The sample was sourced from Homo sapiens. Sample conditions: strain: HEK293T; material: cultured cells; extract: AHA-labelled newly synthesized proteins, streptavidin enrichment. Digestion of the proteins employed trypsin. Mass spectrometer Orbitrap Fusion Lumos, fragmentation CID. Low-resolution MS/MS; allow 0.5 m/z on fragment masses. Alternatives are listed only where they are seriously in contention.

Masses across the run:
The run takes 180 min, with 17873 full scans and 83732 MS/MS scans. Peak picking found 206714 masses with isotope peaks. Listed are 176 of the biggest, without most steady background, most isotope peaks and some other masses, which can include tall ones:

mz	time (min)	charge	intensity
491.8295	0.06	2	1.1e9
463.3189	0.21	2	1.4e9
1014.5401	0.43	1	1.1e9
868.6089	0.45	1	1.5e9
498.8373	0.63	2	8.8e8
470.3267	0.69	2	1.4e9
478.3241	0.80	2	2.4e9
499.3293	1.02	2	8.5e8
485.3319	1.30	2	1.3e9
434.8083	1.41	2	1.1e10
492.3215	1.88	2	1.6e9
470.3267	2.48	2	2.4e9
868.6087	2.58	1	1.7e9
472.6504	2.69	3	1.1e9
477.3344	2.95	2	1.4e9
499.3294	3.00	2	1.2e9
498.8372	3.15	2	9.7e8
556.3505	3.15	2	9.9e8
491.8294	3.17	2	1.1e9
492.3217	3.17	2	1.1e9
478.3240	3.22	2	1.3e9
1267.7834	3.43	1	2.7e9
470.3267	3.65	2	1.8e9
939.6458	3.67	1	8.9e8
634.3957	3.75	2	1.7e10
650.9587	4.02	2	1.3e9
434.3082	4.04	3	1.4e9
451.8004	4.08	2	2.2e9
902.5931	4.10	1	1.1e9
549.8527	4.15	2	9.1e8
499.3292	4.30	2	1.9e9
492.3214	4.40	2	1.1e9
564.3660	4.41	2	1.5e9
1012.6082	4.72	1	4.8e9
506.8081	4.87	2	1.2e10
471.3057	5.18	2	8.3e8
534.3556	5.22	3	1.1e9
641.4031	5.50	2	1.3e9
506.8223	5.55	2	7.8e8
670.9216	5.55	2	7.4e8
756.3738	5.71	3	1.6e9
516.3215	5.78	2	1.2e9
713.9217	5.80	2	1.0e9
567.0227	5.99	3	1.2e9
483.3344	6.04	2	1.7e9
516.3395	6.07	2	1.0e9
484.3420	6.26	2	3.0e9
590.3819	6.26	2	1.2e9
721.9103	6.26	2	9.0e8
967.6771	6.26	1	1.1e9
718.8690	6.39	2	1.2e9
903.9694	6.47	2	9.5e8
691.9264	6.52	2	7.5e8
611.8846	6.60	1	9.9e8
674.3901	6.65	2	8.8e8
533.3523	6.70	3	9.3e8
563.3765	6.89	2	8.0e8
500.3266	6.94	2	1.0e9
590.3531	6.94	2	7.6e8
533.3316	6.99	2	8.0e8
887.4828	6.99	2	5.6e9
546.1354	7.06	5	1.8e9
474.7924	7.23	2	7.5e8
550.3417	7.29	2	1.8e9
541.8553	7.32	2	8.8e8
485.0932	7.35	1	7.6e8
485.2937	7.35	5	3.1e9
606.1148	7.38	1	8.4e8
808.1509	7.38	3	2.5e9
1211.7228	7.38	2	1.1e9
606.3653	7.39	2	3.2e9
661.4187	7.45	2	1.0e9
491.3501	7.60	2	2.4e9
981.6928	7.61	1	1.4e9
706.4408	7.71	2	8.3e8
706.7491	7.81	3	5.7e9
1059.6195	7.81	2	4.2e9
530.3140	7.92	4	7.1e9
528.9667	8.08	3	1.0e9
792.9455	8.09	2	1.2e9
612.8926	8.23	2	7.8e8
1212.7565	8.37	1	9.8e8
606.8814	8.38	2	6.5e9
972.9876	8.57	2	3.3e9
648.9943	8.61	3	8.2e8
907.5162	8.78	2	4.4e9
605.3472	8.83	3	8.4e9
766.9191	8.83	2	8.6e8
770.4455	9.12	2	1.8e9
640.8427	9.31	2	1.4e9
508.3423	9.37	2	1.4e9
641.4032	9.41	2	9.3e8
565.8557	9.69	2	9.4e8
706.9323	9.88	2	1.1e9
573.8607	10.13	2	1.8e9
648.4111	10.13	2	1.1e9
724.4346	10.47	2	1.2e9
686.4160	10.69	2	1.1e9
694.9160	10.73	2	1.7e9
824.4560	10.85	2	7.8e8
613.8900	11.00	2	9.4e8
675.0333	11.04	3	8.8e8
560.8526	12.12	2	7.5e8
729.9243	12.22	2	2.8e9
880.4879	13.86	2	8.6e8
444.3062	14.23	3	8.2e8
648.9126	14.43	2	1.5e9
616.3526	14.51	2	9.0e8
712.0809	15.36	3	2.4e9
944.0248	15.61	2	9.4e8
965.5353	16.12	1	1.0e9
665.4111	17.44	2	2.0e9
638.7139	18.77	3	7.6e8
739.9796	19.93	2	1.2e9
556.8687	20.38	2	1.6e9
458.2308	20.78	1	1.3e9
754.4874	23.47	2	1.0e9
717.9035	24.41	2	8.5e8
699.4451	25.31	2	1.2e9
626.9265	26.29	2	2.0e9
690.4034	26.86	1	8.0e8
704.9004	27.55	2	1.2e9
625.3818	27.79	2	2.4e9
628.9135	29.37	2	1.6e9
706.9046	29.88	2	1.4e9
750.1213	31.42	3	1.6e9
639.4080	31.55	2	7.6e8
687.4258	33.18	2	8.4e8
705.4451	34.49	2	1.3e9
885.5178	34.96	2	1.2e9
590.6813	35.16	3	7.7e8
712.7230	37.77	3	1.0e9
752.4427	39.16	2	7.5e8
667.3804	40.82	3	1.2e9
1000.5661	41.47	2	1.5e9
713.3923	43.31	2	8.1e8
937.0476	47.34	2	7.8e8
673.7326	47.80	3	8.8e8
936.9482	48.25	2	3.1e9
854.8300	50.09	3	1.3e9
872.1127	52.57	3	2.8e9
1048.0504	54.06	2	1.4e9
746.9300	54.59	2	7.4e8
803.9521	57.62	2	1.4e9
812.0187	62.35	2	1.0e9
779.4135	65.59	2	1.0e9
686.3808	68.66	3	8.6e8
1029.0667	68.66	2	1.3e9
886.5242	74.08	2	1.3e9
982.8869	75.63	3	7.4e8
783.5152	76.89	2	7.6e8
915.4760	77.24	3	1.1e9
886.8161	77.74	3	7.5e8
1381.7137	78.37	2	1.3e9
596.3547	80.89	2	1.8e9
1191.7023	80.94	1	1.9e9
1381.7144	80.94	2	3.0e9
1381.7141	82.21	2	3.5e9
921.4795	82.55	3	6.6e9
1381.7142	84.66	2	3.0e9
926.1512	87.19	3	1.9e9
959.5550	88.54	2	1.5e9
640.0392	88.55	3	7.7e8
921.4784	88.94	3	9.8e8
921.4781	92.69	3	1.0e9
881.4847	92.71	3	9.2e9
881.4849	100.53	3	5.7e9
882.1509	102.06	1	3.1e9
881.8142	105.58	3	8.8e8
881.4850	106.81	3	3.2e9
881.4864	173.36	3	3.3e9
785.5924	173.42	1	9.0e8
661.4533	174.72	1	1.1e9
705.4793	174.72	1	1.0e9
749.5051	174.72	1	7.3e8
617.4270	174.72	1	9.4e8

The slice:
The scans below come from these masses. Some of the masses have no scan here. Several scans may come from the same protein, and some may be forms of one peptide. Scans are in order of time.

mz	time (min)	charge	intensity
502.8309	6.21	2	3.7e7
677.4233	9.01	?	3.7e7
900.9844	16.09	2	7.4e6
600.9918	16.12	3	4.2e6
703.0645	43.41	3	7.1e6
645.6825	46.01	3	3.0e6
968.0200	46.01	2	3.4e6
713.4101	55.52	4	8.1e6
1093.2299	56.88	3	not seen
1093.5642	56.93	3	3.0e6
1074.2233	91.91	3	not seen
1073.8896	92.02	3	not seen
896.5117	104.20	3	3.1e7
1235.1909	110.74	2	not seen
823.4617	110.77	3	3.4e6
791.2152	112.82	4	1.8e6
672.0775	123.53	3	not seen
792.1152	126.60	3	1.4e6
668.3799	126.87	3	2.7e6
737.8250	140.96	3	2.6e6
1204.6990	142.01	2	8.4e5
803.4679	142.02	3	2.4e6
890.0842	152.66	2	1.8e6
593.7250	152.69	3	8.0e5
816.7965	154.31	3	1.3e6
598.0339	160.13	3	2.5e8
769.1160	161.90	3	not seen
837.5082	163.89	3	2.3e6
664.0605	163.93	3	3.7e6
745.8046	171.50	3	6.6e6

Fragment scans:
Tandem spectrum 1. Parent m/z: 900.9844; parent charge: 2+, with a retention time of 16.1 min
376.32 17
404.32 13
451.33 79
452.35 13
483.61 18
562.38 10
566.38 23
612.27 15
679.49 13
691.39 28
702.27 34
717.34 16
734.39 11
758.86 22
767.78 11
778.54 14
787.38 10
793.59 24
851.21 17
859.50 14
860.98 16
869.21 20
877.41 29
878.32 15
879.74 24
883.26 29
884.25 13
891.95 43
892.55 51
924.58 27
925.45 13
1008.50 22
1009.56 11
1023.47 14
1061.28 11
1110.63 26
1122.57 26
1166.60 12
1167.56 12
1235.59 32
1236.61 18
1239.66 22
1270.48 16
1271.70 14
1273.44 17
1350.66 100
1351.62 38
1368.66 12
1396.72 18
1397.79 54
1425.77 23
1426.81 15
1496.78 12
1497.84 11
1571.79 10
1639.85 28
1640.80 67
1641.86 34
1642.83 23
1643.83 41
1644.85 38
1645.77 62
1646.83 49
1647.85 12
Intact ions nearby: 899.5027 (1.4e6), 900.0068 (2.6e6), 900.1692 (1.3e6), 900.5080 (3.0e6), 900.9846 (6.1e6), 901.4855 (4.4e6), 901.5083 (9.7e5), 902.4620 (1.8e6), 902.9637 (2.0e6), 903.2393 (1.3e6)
Peaks accounted for: 451.33 -> y1 +K[+304.2071] | 566.38 -> y2 +D | 679.49 -> y3 +L | 793.59 -> y4 +N | 924.58 -> y5 +M | 1023.47 -> y6 +V | 1110.63 -> y7 +S | 1239.66 -> y8 +E | 1368.66 -> y9 +E | 1425.77 -> y10 +G | 376.32 -> b1 +[+304.2071]-A | 562.38 -> b3 +GE | 691.39 -> b4 +E | 778.54 -> b5 +S | 877.41 -> b6 +V | 1008.50 -> b7 +M | 1122.57 -> b8 +N | 1235.59 -> b9 +L | 1350.66 -> b10 +D | 859.50 -> b6-18 | 891.95 -> parent-18(2+) | 452.35 -> y1 13C | 878.32 -> b6 13C | 925.45 -> y5 13C | 1009.56 -> b7 13C | 1236.61 -> b9 13C | 1351.62 -> b10 13C | 1426.81 -> y10 13C
Possible peptides:
1) [+304.2071]-AGEESVMNLDK[+304.2071], probability 0.99

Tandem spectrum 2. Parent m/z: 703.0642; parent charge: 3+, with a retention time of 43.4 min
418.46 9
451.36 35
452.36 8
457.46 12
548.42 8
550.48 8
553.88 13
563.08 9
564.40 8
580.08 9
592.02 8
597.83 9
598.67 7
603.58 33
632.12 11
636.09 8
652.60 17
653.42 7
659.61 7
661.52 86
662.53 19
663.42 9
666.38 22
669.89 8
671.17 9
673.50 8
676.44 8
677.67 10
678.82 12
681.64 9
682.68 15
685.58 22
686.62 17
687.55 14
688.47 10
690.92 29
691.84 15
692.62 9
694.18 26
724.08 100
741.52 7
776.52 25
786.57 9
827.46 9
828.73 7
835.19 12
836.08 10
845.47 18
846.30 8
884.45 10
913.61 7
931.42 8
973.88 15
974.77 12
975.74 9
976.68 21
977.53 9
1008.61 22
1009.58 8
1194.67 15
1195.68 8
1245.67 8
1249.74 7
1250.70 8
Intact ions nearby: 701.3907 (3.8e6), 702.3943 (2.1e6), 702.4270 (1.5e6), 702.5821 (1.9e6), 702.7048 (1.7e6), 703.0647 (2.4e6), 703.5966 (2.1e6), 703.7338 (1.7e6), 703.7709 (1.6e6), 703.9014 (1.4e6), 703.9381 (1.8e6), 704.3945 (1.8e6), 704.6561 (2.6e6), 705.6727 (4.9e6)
Peaks accounted for: 451.36 -> y1 +K[+304.2071] | 564.40 -> y2 +I | 661.52 -> y3 +P | 776.52 -> y4 +D | 913.61 -> y5 +H | 457.46 -> y5(2+) | 550.48 -> y6(2+) +W | 632.12 -> y7(2+) +Y | 418.46 -> b1 +[+304.2071]-L | 1008.61 -> b6 | 1194.67 -> b7 +W | 597.83 -> b7(2+) | 666.38 -> b8(2+) +H | 724.08 -> b9(2+) +D | 1245.67 -> y7-17 | 845.47 -> b5 or y11(2+) | 452.36 -> y1 13C | 662.53 -> y3 13C | 1009.58 -> b6 13C | 1195.68 -> b7 13C
Possible peptides:
1) [+304.2071]-LVQAEYWHDPIK[+304.2071], probability 0.99

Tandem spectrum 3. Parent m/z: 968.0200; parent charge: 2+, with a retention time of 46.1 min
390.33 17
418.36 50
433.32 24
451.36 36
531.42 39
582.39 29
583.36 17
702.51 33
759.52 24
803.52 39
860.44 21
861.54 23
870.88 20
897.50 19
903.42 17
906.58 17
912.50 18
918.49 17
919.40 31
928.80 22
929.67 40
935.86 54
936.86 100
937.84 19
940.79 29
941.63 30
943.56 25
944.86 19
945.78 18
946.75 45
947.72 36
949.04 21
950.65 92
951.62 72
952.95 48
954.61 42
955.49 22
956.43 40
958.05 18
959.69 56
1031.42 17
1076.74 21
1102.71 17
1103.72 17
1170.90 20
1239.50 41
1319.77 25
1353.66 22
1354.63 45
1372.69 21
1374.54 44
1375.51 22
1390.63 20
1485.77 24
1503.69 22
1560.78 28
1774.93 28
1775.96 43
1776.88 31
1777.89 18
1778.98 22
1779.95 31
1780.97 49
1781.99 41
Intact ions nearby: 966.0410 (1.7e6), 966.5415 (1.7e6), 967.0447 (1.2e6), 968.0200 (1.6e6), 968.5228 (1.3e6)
Peaks accounted for: 451.36 -> y1 +K[+304.2071] | 582.39 -> y2 +M | 860.44 -> y4 +YD | 1102.71 -> y6 +LE | 433.32 -> b1 +[+304.2071]-Q | 946.75 -> b6 | 1353.66 -> b9 +EYD | 1372.69 -> y9-17 | 1485.77 -> y10-17
Possible peptides:
1) [+304.2071]-QLASELEYDMK[+304.2071], probability 0.90

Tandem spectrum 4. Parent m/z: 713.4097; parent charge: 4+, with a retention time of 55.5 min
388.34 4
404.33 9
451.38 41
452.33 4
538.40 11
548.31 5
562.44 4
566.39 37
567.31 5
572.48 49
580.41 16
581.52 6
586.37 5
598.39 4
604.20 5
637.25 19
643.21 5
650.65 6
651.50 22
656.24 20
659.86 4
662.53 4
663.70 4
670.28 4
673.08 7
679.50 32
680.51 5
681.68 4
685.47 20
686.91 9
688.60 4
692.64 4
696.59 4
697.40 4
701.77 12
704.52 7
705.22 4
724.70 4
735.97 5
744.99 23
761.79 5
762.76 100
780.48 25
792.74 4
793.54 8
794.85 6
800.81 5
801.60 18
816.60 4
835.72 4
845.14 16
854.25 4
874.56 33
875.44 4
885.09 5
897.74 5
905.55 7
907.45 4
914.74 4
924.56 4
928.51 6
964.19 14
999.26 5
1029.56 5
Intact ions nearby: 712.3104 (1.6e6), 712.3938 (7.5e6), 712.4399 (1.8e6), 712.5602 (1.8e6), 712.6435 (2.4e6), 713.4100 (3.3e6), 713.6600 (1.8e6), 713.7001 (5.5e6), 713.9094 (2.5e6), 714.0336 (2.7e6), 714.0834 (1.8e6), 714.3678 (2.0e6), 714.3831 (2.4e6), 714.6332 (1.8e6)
Compared with scan 1, the neutral mass is about 1049.66 Da heavier. Shared peaks include scan 1's y1, y2, y3, y4 and y5.
Peaks accounted for: 451.38 -> y1 +K[+304.2071] | 566.39 -> y2 +D | 679.50 -> y3 +L | 793.54 -> y4 +N | 924.56 -> y5 +M | 404.33 -> b1 +[+304.2071]-V | 598.39 -> b3 +PP | 572.48 -> b5(2+) +IK[+304.2071] | 964.19 -> b13(2+) | 580.41 -> b3-18 | 452.33 -> y1 13C | 567.31 -> y2 13C | 581.52 -> b3-18 13C | 680.51 -> y3 13C
Possible peptides:
1) [+304.2071]-VPPIK[+304.2071]PNAGEESVMNLDK[+304.2071], probability 0.99

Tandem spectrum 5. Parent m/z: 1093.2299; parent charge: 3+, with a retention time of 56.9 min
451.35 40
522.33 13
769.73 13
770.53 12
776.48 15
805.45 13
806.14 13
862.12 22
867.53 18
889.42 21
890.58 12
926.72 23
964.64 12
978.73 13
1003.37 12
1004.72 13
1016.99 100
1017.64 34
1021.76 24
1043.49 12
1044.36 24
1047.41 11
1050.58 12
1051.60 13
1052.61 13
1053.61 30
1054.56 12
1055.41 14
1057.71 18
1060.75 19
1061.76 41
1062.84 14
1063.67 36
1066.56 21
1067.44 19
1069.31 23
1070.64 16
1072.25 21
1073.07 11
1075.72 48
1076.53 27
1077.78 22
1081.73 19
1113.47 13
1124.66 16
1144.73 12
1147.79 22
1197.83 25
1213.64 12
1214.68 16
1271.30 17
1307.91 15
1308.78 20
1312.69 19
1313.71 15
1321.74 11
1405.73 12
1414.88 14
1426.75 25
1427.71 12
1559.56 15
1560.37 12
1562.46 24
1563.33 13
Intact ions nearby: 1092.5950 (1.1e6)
Peaks accounted for: 451.35 -> y1 +K[+304.2071] | 867.53 -> y4 +ETW | 1053.61 -> y6 +SV | 1124.66 -> y7 +A | 1426.75 -> y10 +SSQ | 1003.37 -> y15(2+) | 776.48 -> b4 | 889.42 -> b5 +L | 1144.73 -> b8 +PSA | 805.45 -> b12(2+) | 926.72 -> b14(2+) +IE | 1113.47 -> b18(2+) | 1004.72 -> b16-18(2+) | 1147.79 -> b19-18(2+) | 890.58 -> b5 13C | 1054.56 -> y6 13C | 1427.71 -> y10 13C
Possible peptides:
1) [+304.2071]-DNLELPSAEHQAIESSQASVETWK[+304.2071], probability 0.99

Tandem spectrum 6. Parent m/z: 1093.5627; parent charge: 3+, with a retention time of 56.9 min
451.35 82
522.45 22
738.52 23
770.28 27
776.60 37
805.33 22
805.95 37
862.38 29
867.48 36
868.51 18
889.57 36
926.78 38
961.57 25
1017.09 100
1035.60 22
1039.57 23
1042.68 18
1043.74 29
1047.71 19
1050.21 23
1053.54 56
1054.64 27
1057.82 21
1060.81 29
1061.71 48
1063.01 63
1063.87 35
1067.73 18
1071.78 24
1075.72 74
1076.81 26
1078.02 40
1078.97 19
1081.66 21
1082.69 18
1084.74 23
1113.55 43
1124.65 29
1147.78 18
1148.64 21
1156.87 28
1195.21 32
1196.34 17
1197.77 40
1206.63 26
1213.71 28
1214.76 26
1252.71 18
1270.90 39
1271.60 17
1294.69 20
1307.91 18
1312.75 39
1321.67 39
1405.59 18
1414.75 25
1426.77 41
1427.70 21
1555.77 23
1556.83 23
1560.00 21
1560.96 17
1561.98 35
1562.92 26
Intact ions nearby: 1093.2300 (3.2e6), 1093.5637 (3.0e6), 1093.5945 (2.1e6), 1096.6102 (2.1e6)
Against scan 5, this peptide measures about 1.00 Da heavier. Shared peaks include that scan's b5, b12(2+), b18(2+), y1, y4, y6, y7 and y10.
Peaks accounted for: 451.35 -> y1 +K[+304.2071] | 738.52 -> y3 +TW | 867.48 -> y4 +E | 1053.54 -> y6 +SV | 1124.65 -> y7 +A | 1252.71 -> y8 +Q | 1426.77 -> y10 +SS | 1555.77 -> y11 +E | 889.57 -> b5 | 805.95 -> b12(2+) | 862.38 -> b13(2+) +I | 1078.02 -> b17(2+) | 1113.55 -> b18(2+) +A | 1206.63 -> b20(2+) +SV | 1270.90 -> b21(2+) +E | 1321.67 -> b22(2+) +T | 1414.75 -> b23(2+) +W | 1035.60 -> y6-18 | 961.57 -> b15-18(2+) | 1197.77 -> b20-18(2+) | 1312.75 -> b22-18(2+) | 868.51 -> y4 13C | 1054.64 -> y6 13C | 1427.70 -> y10 13C | 1556.83 -> y11 13C
Possible peptides:
1) [+304.2071]-DNLELPSAEHQ[+0.9840]AIESSQASVETWK[+304.2071], probability 0.80
2) something else, probability 0.20

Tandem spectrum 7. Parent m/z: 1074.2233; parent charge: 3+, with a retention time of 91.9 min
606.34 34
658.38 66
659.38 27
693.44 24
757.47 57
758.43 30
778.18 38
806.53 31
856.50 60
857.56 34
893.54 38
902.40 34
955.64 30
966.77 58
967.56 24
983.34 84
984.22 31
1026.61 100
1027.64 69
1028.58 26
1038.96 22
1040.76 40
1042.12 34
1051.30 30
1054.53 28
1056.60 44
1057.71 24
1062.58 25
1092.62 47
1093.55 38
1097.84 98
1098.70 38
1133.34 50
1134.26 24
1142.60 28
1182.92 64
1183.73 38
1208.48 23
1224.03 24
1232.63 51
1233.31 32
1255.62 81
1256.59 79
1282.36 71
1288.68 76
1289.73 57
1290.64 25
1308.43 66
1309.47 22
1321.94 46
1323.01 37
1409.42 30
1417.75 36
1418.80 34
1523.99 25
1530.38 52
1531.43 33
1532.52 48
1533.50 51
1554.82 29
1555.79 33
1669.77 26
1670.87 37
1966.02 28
Peaks accounted for: 658.38 -> y8 | 757.47 -> y9 +V | 856.50 -> y10 +V | 955.64 -> y11 +V | 1026.61 -> y12 +A | 1288.68 -> y14 +FD | 1417.75 -> y15 +E | 1554.82 -> y16 +H | 778.18 -> y16(2+) | 1669.77 -> y17 +D | 983.34 -> y20(2+) +PVV | 1208.48 -> y24(2+) | 1308.43 -> y26(2+) +SI | 1409.42 -> y28(2+) +SD | 606.34 -> b3 +[+304.2071]-VSD | 693.44 -> b4 +S | 806.53 -> b5 +I | 893.54 -> b6 +S | 902.40 -> b14(2+) | 1040.76 -> b16(2+) +EF | 1097.84 -> b17(2+) +D | 1182.92 -> b19(2+) +AV | 1232.63 -> b20(2+) +V | 1282.36 -> b21(2+) +V | 1523.99 -> b28(2+) | 1224.03 -> b20-18(2+) or b20-17(2+) | 659.38 -> y8 13C | 758.43 -> y9 13C | 857.56 -> y10 13C | 1027.64 -> y12 13C | 1289.73 -> y14 13C | 1418.80 -> y15 13C | 1555.79 -> y16 13C
Possible peptides:
1) [+304.2071]-VSDSISAQ[+0.9840]YPVVDHEFDAVVVGAGGAGLR, probability 0.55
2) something else, probability 0.45

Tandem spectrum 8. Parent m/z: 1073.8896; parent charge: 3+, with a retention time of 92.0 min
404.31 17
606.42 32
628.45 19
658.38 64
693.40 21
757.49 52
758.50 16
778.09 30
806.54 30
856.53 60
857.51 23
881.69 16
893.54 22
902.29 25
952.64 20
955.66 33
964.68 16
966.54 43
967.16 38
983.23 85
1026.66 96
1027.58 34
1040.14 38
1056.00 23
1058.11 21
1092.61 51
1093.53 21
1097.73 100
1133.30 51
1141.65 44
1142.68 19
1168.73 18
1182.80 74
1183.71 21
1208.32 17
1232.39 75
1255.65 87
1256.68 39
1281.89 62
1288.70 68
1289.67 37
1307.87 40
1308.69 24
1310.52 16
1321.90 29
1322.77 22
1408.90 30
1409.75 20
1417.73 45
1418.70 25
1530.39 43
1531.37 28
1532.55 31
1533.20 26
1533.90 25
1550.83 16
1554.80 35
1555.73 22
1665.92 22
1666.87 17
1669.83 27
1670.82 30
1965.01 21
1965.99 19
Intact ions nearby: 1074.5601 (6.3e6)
Peaks accounted for: 658.38 -> y8 | 757.49 -> y9 +V | 856.53 -> y10 +V | 955.66 -> y11 +V | 1026.66 -> y12 +A | 1141.65 -> y13 +D | 1288.70 -> y14 +F | 1417.73 -> y15 +E | 1554.80 -> y16 +H | 778.09 -> y16(2+) | 1669.83 -> y17 +D | 1965.01 -> y20 +PVV | 983.23 -> y20(2+) | 1307.87 -> y26(2+) | 1408.90 -> y28(2+) +SD | 404.31 -> b1 +[+304.2071]-V | 606.42 -> b3 +SD | 693.40 -> b4 +S | 806.54 -> b5 +I | 893.54 -> b6 +S | 964.68 -> b7 +A | 1092.61 -> b8 +Q | 1255.65 -> b9 +Y | 628.45 -> b9(2+) | 1550.83 -> b12 +PVV | 1665.92 -> b13 +D | 902.29 -> b14(2+) +H | 966.54 -> b15(2+) +E | 1040.14 -> b16(2+) +F | 1097.73 -> b17(2+) +D | 1133.30 -> b18(2+) +A | 1182.80 -> b19(2+) +V | 1232.39 -> b20(2+) +V | 1281.89 -> b21(2+) +V | 1310.52 -> b22(2+) +G | 1533.90 -> b12-17 | 1056.00 -> y21-17(2+) or y21-18(2+) | 758.50 -> y9 13C | 857.51 -> y10 13C | 1027.58 -> y12 13C | 1093.53 -> b8 13C | 1142.68 -> y13 13C | 1256.68 -> b9 13C | 1289.67 -> y14 13C | 1418.70 -> y15 13C | 1555.73 -> y16 13C | 1666.87 -> b13 13C | 1670.82 -> y17 13C | 1965.99 -> y20 13C
Possible peptides:
1) [+304.2071]-VSDSISAQYPVVDHEFDAVVVGAGGAGLR, probability 0.99

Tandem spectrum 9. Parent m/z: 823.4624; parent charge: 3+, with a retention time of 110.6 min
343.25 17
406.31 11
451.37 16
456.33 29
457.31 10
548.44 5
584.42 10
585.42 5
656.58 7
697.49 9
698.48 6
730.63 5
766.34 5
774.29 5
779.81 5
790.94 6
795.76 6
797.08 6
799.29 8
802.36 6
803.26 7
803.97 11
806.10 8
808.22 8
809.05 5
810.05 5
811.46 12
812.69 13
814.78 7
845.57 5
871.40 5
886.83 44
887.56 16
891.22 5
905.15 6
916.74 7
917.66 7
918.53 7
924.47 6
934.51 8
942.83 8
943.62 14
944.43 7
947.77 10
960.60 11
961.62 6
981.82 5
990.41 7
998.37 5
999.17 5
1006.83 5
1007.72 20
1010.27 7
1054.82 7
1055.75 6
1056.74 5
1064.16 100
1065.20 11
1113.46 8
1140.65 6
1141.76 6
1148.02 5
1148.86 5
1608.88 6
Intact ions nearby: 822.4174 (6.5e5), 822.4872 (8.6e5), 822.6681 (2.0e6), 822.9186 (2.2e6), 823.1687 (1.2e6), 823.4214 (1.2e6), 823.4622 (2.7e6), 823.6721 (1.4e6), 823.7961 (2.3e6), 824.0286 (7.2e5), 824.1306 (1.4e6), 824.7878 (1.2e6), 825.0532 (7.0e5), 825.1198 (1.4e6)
Peaks accounted for: 343.25 -> y3 +PAR | 456.33 -> y4 +L | 584.42 -> y5 +Q | 697.49 -> y6 +L | 924.47 -> y8 +NL | 1140.65 -> y10 +TD | 812.69 -> y15(2+) | 406.31 -> b1 +[+304.2071]-T | 845.57 -> b5 | 960.60 -> b6 +D | 886.83 -> b14(2+) | 942.83 -> b15(2+) +L | 1054.82 -> b17-18(2+) | 457.31 -> y4 13C | 585.42 -> y5 13C | 961.62 -> b6 13C
Possible peptides:
1) [+304.2071]-TPLTQDPASITDNLLQLPAR, probability 0.99

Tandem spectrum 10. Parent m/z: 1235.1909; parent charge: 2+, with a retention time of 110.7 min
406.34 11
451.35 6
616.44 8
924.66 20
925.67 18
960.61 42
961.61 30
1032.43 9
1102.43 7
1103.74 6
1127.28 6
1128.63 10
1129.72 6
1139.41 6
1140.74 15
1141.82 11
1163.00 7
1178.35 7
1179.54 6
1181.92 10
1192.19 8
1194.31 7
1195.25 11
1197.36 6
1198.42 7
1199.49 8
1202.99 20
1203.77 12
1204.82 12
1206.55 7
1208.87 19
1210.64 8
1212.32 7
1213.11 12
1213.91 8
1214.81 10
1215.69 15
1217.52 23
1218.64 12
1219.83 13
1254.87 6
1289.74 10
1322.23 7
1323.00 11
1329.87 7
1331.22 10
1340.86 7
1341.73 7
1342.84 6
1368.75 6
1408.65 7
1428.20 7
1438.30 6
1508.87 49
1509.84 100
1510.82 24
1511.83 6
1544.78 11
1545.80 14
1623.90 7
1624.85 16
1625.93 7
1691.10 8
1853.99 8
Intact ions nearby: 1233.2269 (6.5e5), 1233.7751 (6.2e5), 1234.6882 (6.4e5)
Peaks accounted for: 924.66 -> y8 | 1140.74 -> y10 +TD | 1340.86 -> y12 +SI | 1508.87 -> y14 +PA | 1623.90 -> y15 +D | 1032.43 -> y19(2+) | 406.34 -> b1 +[+304.2071]-T | 616.44 -> b3 +PL | 960.61 -> b6 +TQD | 1128.63 -> b8 +PA | 1215.69 -> b9 +S | 1544.78 -> b12 +ITD | 961.61 -> b6 13C | 1129.72 -> b8 13C | 1141.82 -> y10 13C | 1341.73 -> y12 13C
Possible peptides:
1) [+304.2071]-TPLTQDPASITDNLLQLPAR at M+1, probability 0.70
2) [+304.2071]-TPLTQDPASITDN[+0.9840]LLQLPAR, probability 0.10
3) [+304.2071]-TPLTQDPASITDNLLQ[+0.9840]LPAR, probability 0.10
Deamidation and a 13C precursor both add about 1 Da.

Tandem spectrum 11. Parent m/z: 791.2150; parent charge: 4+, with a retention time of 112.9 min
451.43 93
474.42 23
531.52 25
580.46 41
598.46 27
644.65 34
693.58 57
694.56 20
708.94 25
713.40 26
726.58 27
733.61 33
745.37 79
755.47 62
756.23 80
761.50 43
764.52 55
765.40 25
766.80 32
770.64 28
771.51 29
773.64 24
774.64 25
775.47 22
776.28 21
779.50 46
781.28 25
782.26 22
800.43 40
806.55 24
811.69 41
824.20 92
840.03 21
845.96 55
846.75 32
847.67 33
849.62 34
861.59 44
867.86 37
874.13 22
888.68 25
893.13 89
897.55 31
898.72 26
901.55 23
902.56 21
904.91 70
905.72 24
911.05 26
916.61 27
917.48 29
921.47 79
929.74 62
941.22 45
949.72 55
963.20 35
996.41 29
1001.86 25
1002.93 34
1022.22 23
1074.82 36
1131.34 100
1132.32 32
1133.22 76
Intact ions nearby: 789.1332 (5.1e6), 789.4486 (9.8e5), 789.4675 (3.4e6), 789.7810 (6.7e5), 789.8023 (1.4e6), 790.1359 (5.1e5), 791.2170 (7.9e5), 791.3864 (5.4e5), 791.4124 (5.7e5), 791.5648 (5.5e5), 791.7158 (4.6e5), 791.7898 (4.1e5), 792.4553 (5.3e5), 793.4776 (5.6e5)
Peaks accounted for: 451.43 -> y1 +K[+304.2071] | 580.46 -> y2 +E | 693.58 -> y3 +L | 764.52 -> y4 +A | 901.55 -> y5 +H | 845.96 -> y13(2+) | 874.13 -> y14(2+) +G | 531.52 -> b2 +[+304.2071]-IL | 644.65 -> b3 +I | 929.74 -> b6 +VGE | 941.22 -> b16(2+) | 1074.82 -> b19(2+) +PAV | 1131.34 -> b20(2+) +I | 771.51 -> b13-18(2+) | 840.03 -> b14-18(2+) | 694.56 -> y3 13C | 765.40 -> y4 13C
Possible peptides:
1) [+304.2071]-ILIVGEPGFGQGSHLAPAVIHALEK[+304.2071], probability 0.99

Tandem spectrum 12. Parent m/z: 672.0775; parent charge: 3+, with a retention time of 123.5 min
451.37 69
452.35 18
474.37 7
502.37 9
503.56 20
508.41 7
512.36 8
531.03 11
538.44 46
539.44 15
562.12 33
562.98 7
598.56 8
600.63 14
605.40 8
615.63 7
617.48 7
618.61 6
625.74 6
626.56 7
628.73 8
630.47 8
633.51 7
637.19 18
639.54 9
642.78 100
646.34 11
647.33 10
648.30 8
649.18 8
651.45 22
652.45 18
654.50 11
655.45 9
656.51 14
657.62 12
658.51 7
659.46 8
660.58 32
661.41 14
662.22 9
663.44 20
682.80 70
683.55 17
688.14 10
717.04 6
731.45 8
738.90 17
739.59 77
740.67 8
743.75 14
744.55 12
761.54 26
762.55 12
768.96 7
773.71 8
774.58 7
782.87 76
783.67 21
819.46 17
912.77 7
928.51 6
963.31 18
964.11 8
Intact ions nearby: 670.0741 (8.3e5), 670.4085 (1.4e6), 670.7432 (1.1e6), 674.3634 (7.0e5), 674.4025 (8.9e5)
Peaks accounted for: 451.37 -> y1 +K[+304.2071] | 538.44 -> y2 +S | 651.45 -> y3 +L | 660.58 -> y9(2+) | 731.45 -> y11(2+) +AA | 512.36 -> b7(2+) | 562.12 -> b8(2+) +V | 682.80 -> b10(2+) +QL | 738.90 -> b11(2+) +L | 782.87 -> b12(2+) +S | 633.51 -> y3-18 | 503.56 -> b7-18(2+) | 773.71 -> b12-18(2+) | 452.35 -> y1 13C | 539.44 -> y2 13C
Possible peptides:
1) [+304.2071]-TFAAQSLVQLLSK[+304.2071], probability 0.90

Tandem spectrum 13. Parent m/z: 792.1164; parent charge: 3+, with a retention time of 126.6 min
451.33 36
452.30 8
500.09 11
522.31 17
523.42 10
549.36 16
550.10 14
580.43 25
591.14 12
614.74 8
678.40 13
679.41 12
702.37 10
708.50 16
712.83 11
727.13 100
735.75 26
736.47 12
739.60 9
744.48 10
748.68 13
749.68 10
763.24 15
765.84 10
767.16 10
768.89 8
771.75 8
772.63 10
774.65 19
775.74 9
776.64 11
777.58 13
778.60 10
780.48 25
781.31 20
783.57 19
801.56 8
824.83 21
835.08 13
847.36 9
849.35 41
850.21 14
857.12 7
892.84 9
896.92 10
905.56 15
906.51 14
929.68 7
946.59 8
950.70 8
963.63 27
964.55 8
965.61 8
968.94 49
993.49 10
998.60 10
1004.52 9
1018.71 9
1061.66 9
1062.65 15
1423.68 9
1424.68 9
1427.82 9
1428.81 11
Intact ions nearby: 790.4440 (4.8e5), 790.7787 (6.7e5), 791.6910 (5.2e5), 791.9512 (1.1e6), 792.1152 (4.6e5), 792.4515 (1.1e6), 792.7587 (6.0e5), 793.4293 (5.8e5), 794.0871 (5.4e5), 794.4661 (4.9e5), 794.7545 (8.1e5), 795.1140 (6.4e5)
Peaks accounted for: 591.14 -> y5 | 678.40 -> y6 +S | 905.56 -> y8 +NL | 1018.71 -> y9 +I | 702.37 -> b4 | 801.56 -> b5 +V | 929.68 -> b6 +Q | 614.74 -> b9(2+) +SVL | 735.75 -> b11(2+) +QI | 849.35 -> b13(2+) +NL | 892.84 -> b14(2+) +S | 998.60 -> b7-18 | 783.57 -> b5-18 or b12-18(2+)
Possible peptides:
1) [+304.2071]-ALNVVQSVLQINLSNSTNR, probability 0.90

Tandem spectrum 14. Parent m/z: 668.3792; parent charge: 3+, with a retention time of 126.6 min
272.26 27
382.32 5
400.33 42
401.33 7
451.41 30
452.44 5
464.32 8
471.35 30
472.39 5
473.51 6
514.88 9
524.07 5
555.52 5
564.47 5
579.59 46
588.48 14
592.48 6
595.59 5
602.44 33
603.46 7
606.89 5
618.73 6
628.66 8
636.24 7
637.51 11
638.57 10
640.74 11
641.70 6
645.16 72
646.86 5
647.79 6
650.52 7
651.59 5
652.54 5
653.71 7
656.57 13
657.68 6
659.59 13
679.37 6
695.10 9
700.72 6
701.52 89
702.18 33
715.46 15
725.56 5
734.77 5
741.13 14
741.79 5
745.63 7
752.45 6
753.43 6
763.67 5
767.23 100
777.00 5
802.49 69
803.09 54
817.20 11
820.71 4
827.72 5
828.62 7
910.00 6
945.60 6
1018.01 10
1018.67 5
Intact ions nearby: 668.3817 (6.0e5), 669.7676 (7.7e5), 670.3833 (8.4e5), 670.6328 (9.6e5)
Peaks accounted for: 272.26 -> y2 +PR | 400.33 -> y3 +Q | 471.35 -> y4 +A | 602.44 -> y5 +M | 715.46 -> y6 +L | 828.62 -> y7 +L | 745.63 -> b4 | 945.60 -> b6 +SL | 588.48 -> b8(2+) +TE | 645.16 -> b9(2+) +L | 701.52 -> b10(2+) +L | 767.23 -> b11(2+) +M | 802.49 -> b12(2+) +A | 382.32 -> y3-18 | 514.88 -> b7-18(2+) | 579.59 -> b8-18(2+) | 401.33 -> y3 13C | 472.39 -> y4 13C | 603.46 -> y5 13C
Possible peptides:
1) [+304.2071]-QALQSLTELLMAQPR, probability 0.90

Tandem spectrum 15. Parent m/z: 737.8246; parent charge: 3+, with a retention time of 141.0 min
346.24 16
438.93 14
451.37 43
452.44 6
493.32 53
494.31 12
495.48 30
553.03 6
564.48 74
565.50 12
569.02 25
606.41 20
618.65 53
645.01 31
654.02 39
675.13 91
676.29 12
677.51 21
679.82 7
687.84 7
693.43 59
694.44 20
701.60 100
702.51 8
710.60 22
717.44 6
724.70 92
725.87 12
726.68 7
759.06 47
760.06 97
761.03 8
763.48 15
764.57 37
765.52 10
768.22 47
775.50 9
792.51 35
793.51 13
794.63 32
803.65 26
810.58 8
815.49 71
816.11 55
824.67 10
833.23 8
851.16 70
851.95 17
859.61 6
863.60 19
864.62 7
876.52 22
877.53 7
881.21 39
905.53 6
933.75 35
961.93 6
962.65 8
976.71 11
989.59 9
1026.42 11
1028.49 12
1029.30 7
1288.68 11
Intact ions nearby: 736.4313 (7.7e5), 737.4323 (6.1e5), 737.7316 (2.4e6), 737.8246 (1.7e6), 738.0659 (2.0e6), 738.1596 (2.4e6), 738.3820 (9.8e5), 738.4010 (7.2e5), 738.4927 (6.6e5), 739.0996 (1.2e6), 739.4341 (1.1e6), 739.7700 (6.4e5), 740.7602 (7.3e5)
Peaks accounted for: 451.37 -> y1 +K[+304.2071] | 564.48 -> y2 +L | 677.51 -> y3 +I | 764.57 -> y4 +S | 863.60 -> y5 +V | 976.71 -> y6 +L | 569.02 -> b5(2+) | 618.65 -> b6(2+) +V | 675.13 -> b7(2+) +L | 724.70 -> b8(2+) +V | 768.22 -> b9(2+) +S | 881.21 -> b11(2+) +IL | 759.06 -> b9-18(2+) | 824.67 -> b2 or b10(2+) | 452.44 -> y1 13C | 565.50 -> y2 13C | 765.52 -> y4 13C | 864.62 -> y5 13C
Possible peptides:
1) [+304.2071]-K[+304.2071]SALQVLVSILK[+304.2071], probability 0.99

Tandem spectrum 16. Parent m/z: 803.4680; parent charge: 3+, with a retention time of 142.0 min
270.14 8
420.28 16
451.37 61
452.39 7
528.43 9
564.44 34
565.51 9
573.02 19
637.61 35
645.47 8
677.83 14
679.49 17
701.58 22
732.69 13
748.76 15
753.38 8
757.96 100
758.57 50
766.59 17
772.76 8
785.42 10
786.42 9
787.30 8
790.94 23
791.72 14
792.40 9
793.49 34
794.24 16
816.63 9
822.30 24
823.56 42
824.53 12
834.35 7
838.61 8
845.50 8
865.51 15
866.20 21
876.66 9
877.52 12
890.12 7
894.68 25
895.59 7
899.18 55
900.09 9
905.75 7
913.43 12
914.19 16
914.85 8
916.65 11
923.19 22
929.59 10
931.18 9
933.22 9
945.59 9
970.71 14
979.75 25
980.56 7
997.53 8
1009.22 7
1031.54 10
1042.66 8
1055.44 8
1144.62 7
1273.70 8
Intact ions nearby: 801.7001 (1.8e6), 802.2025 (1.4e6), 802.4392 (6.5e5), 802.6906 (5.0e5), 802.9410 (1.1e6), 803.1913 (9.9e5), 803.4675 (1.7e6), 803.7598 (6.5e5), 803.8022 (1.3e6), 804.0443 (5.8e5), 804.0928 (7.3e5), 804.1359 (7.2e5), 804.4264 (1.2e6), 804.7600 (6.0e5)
Peaks accounted for: 451.37 -> y1 +K[+304.2071] | 564.44 -> y2 +L | 679.49 -> y3 +D | 766.59 -> y4 +S | 823.56 -> y5 +G | 894.68 -> y6 +A | 845.50 -> b5 | 916.65 -> b6 +A | 1031.54 -> b7 +D | 1144.62 -> b8 +L | 573.02 -> b8(2+) | 1273.70 -> b9 +E | 637.61 -> b9(2+) | 701.58 -> b10(2+) +Q | 757.96 -> b11(2+) +L | 793.49 -> b12(2+) +A | 822.30 -> b13(2+) +G | 865.51 -> b14(2+) +S | 923.19 -> b15(2+) +D | 979.75 -> b16(2+) +L | 877.52 -> y6-17 | 914.19 -> b15-18(2+) | 970.71 -> b16-18(2+) | 452.39 -> y1 13C | 565.51 -> y2 13C | 824.53 -> y5 13C | 895.59 -> y6 13C
Possible peptides:
1) [+304.2071]-VNLTLADLEQLAGSDLK[+304.2071], probability 0.99

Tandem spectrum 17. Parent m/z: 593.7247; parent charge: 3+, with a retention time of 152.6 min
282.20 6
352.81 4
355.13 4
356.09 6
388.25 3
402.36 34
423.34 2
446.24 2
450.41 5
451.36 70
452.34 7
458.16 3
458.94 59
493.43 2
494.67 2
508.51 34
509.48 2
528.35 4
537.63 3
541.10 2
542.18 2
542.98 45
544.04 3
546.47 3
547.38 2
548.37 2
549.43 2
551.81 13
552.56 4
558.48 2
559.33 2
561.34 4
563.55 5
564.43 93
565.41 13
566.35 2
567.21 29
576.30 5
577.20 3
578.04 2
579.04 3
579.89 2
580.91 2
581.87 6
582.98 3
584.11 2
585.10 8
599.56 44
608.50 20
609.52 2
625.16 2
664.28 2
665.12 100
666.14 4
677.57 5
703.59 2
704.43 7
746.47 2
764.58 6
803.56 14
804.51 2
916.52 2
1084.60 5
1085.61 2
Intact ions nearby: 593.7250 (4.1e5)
Against scan 15, the neutral mass is about 432.30 Da lighter. Shared peaks include that scan's y1, y2, y3 and y4. Moved by the same mass, divided by the ion's charge: scan 15's b6(2+) to 402.36 (b5(2+) here), b7(2+) to 458.94 (b6(2+) here), b8(2+) to 508.51 (b7(2+) here), b9(2+) to 551.81 (b8(2+) here), b11(2+) to 665.12 (b10(2+) here).
Peaks accounted for: 451.36 -> y1 +K[+304.2071] | 564.43 -> y2 +L | 677.57 -> y3 +I | 764.58 -> y4 +S | 704.43 -> b4 | 803.56 -> b5 +V | 402.36 -> b5(2+) | 458.94 -> b6(2+) +L | 508.51 -> b7(2+) +V | 551.81 -> b8(2+) +S | 608.50 -> b9(2+) +I | 665.12 -> b10(2+) +L | 546.47 -> y2-18 | 558.48 -> b3-18 | 542.98 -> b8-18(2+) | 599.56 -> b9-18(2+) | 548.37 -> a3 | 452.34 -> y1 13C | 565.41 -> y2 13C | 804.51 -> b5 13C
Possible peptides:
1) [+304.2071]-SALQVLVSILK[+304.2071], probability 0.99

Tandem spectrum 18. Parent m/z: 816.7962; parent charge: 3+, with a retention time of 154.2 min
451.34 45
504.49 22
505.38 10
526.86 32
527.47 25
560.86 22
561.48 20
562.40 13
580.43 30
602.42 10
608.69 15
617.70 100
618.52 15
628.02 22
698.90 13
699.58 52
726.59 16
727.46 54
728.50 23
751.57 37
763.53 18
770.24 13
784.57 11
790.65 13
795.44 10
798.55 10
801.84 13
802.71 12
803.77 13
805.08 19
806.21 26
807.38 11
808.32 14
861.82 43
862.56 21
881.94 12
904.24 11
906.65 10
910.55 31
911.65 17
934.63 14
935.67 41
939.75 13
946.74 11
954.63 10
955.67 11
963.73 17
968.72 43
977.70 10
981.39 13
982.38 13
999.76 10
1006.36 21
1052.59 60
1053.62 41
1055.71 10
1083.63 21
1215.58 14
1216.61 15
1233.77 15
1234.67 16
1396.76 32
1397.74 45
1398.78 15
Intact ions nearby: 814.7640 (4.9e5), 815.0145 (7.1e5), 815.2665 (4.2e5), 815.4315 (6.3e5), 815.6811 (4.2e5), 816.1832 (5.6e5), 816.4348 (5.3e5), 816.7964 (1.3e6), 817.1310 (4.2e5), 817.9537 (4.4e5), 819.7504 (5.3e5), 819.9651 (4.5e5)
Peaks accounted for: 451.34 -> y1 +K[+304.2071] | 580.43 -> y2 +E | 727.46 -> y3 +F | 955.67 -> y5 +EV | 1052.59 -> y6 +P | 526.86 -> y6(2+) | 1215.58 -> y7 +Y | 770.24 -> y10(2+) +PLL | 763.53 -> b4 | 910.55 -> b5 +F | 560.86 -> b7(2+) +PL | 1233.77 -> b8 +L | 617.70 -> b8(2+) | 1396.76 -> b9 +Y | 698.90 -> b9(2+) | 861.82 -> b12(2+) +PEV | 608.69 -> y7(2+) or b8-18(2+) | 999.76 -> b14(2+) or y14-17(2+) | 728.50 -> y3 13C | 911.65 -> b5 13C | 1053.62 -> y6 13C
Possible peptides:
1) [+304.2071]-EMVVFPLLYPEVFEK[+304.2071], probability 0.99

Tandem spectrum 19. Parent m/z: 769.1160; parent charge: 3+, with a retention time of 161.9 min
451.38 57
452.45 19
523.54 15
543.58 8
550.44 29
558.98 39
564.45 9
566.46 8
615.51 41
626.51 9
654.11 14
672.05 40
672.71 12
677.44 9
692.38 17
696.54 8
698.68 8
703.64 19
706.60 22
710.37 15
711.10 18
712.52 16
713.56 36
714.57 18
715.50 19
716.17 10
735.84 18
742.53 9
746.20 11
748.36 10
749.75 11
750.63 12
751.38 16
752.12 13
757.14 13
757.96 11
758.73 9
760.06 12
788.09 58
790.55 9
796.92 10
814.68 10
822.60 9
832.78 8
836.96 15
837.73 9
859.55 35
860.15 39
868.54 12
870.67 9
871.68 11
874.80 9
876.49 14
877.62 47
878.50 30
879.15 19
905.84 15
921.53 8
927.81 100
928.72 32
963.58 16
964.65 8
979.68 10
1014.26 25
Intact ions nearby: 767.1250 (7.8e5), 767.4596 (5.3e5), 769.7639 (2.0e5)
Peaks accounted for: 451.38 -> y1 +K[+304.2071] | 550.44 -> y2 +V | 713.56 -> y3 +Y | 876.49 -> y4 +Y | 963.58 -> y5 +S | 523.54 -> b7(2+) | 558.98 -> b8(2+) +A | 615.51 -> b9(2+) +L | 672.05 -> b10(2+) +I | 715.50 -> b11(2+) +S | 788.09 -> b12-18(2+) | 452.45 -> y1 13C | 714.57 -> y3 13C | 964.65 -> y5 13C
Possible peptides:
1) [+304.2071]-QILEDAAALISYYVK[+304.2071], probability 0.90

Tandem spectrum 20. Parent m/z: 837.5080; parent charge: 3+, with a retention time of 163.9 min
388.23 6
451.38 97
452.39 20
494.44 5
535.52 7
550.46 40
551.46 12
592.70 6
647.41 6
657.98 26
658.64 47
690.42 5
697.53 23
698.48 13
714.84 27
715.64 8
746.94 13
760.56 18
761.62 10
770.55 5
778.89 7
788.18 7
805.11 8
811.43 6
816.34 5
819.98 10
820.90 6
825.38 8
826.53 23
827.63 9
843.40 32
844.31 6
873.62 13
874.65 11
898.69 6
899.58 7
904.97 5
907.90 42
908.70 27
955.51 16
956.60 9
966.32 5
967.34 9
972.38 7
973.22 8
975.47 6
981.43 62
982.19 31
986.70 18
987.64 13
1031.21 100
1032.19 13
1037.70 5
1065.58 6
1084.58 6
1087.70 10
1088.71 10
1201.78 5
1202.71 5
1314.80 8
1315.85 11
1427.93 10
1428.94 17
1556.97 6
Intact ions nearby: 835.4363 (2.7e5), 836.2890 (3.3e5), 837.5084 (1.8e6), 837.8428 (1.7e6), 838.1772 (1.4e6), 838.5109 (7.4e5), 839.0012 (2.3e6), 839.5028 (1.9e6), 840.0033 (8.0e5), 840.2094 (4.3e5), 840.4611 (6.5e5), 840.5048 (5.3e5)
Peaks accounted for: 451.38 -> y1 +K[+304.2071] | 550.46 -> y2 +V | 697.53 -> y3 +F | 826.53 -> y4 +E | 955.51 -> y5 +E | 647.41 -> b3 +[+304.2071]-QTL | 760.56 -> b4 +I | 873.62 -> b5 +L | 986.70 -> b6 +L | 1087.70 -> b7 +T | 1201.78 -> b8 +N | 1314.80 -> b9 +L | 657.98 -> b9(2+) | 1427.93 -> b10 +L | 714.84 -> b10(2+) | 843.40 -> b12(2+) +QE | 907.90 -> b13(2+) +E | 981.43 -> b14(2+) +F | 1065.58 -> y6-18 | 898.69 -> b13-18(2+) | 452.39 -> y1 13C | 551.46 -> y2 13C | 698.48 -> y3 13C | 761.62 -> b4 13C | 827.63 -> y4 13C | 956.60 -> y5 13C | 987.64 -> b6 13C | 1202.71 -> b8 13C
Possible peptides:
1) [+304.2071]-QTLILLTNLLQEEFVK[+304.2071], probability 0.99

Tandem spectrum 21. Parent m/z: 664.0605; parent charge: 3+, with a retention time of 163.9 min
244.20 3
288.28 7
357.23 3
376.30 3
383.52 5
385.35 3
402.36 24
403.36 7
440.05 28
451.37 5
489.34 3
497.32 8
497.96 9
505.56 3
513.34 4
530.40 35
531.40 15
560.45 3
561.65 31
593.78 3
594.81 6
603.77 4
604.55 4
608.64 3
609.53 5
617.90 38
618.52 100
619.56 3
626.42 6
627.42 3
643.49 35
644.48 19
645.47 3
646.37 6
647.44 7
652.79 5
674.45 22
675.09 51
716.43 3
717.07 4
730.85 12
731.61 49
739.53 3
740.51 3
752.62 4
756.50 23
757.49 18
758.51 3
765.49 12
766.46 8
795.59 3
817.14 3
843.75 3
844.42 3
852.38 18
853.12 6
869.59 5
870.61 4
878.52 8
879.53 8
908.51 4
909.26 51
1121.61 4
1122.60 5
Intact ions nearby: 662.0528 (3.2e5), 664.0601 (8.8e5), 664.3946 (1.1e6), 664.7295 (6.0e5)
Peaks accounted for: 288.28 -> y2 +IR | 402.36 -> y3 +N | 530.40 -> y4 +Q | 643.49 -> y5 +L | 756.50 -> y6 +L | 869.59 -> y7 +L | 376.30 -> b1 +[+304.2071]-A | 489.34 -> b2 +L | 765.49 -> b4 +EF | 878.52 -> b5 +L | 440.05 -> b5(2+) | 497.32 -> b6(2+) +D | 1121.61 -> b7 +Q | 561.65 -> b7(2+) | 617.90 -> b8(2+) +L | 674.45 -> b9(2+) +L | 730.85 -> b10(2+) +L | 852.38 -> b12(2+) +QN | 513.34 -> y4-17 | 626.42 -> y5-17 | 739.53 -> y6-17 | 403.36 -> y3 13C | 531.40 -> y4 13C | 627.42 -> y5-17 13C | 644.48 -> y5 13C | 766.46 -> b4 13C
Possible peptides:
1) [+304.2071]-ALEFLDQLLLQNIR, probability 0.99

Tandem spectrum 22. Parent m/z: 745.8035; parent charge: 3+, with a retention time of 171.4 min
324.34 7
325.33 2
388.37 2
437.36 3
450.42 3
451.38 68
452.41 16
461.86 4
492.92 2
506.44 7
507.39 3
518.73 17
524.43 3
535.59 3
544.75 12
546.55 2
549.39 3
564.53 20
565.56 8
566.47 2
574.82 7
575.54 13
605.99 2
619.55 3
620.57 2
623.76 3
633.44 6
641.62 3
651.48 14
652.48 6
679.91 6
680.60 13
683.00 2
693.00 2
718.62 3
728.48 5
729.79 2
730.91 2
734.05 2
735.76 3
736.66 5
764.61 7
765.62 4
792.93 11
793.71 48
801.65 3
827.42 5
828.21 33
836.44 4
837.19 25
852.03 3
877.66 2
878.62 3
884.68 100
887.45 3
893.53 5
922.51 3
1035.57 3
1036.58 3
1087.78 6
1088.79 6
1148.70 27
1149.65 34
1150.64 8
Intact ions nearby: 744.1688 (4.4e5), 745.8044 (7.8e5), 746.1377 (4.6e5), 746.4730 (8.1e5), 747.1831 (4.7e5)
Peaks accounted for: 451.38 -> y1 +K[+304.2071] | 564.53 -> y2 +L | 651.48 -> y3 +S | 764.61 -> y4 +I | 877.66 -> y5 +I | 1087.78 -> y7 +PI | 544.75 -> y7(2+) | 922.51 -> b5 | 1035.57 -> b6 +I | 1148.70 -> b7 +I | 679.91 -> b9(2+) +PI | 792.93 -> b11(2+) +II | 633.44 -> y3-18 | 549.39 -> b2-17 | 452.41 -> y1 13C | 565.56 -> y2 13C | 652.48 -> y3 13C | 765.62 -> y4 13C
Possible peptides:
1) [+304.2071]-NFIENIIPIIISLK[+304.2071], probability 0.99

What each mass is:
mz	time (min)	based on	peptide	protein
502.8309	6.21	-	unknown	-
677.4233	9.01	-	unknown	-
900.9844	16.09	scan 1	[+304.2071]-AGEESVMNLDK[+304.2071]	SDHA
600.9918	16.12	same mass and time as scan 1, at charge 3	[+304.2071]-AGEESVMNLDK[+304.2071]	SDHA
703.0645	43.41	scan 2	[+304.2071]-LVQAEYWHDPIK[+304.2071]	PPT1
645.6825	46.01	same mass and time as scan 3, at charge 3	[+304.2071]-QLASELEYDMK[+304.2071]	NCAPD3
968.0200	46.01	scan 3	[+304.2071]-QLASELEYDMK[+304.2071]	NCAPD3
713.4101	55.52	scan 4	[+304.2071]-VPPIK[+304.2071]PNAGEESVMNLDK[+304.2071]	SDHA
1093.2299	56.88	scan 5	[+304.2071]-DNLELPSAEHQAIESSQASVETWK[+304.2071]	ESS2
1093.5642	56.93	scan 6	[+304.2071]-DNLELPSAEHQ[+0.9840]AIESSQASVETWK[+304.2071] (uncertain)	ESS2, if the peptide is right
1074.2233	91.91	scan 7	[+304.2071]-VSDSISAQ[+0.9840]YPVVDHEFDAVVVGAGGAGLR (uncertain)	SDHA, if the peptide is right
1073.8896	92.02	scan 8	[+304.2071]-VSDSISAQYPVVDHEFDAVVVGAGGAGLR	SDHA
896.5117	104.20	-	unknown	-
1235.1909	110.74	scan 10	[+304.2071]-TPLTQDPASITDNLLQLPAR at M+1 (uncertain)	ESS2
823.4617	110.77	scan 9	[+304.2071]-TPLTQDPASITDNLLQLPAR	ESS2
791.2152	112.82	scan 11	[+304.2071]-ILIVGEPGFGQGSHLAPAVIHALEK[+304.2071]	ATAD2
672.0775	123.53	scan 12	[+304.2071]-TFAAQSLVQLLSK[+304.2071]	NCAPD3
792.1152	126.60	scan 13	[+304.2071]-ALNVVQSVLQINLSNSTNR	NOL8
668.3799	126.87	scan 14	[+304.2071]-QALQSLTELLMAQPR	NCAPD3
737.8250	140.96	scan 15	[+304.2071]-K[+304.2071]SALQVLVSILK[+304.2071]	NCAPD3
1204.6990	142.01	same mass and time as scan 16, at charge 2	[+304.2071]-VNLTLADLEQLAGSDLK[+304.2071]	NOL8
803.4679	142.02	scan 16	[+304.2071]-VNLTLADLEQLAGSDLK[+304.2071]	NOL8
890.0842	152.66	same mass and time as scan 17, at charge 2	[+304.2071]-SALQVLVSILK[+304.2071]	NCAPD3
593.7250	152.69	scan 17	[+304.2071]-SALQVLVSILK[+304.2071]	NCAPD3
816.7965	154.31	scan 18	[+304.2071]-EMVVFPLLYPEVFEK[+304.2071]	ATAD2
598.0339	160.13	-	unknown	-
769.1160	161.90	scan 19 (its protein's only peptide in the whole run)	[+304.2071]-QILEDAAALISYYVK[+304.2071]	SIN3B (rests on one peptide)
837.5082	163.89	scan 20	[+304.2071]-QTLILLTNLLQEEFVK[+304.2071]	NCAPD3
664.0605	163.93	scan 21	[+304.2071]-ALEFLDQLLLQNIR	NCAPD3
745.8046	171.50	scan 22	[+304.2071]-NFIENIIPIIISLK[+304.2071]	NCAPD3

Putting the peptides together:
- Scans 1, 4 and 8: 3 peptides of Succinate dehydrogenase [ubiquinone] flavoprotein subunit, mitochondrial (SDHA, P31040). These scans cover residues 47-75 and 481-498 of its 664 residues. Scan 7 may belong here too.
- Scans 3, 12, 14, 15, 17, 20, 21 and 22: 8 peptides of Condensin-2 complex subunit D3 (NCAPD3, P42695). These scans cover residues 372-384, 559-570, 598-612, 639-652, 997-1012, 1196-1209 and 1247-1257 of its 1498 residues.
- Scans 5, 9 and 10: 2 peptides of Splicing factor ESS-2 homolog (ESS2, Q96DF8). These scans cover residues 194-217 and 450-469 of its 476 residues. Scan 6 may belong here too.
- Scans 11 and 18: 2 peptides of ATPase family AAA domain-containing protein 2 (ATAD2, Q6PL18). These scans cover residues 440-454 and 795-819 of its 1390 residues.
- Scans 13 and 16: 2 peptides of Nucleolar protein 8 (NOL8, Q76FK4). These scans cover residues 484-500 and 915-933 of its 1167 residues.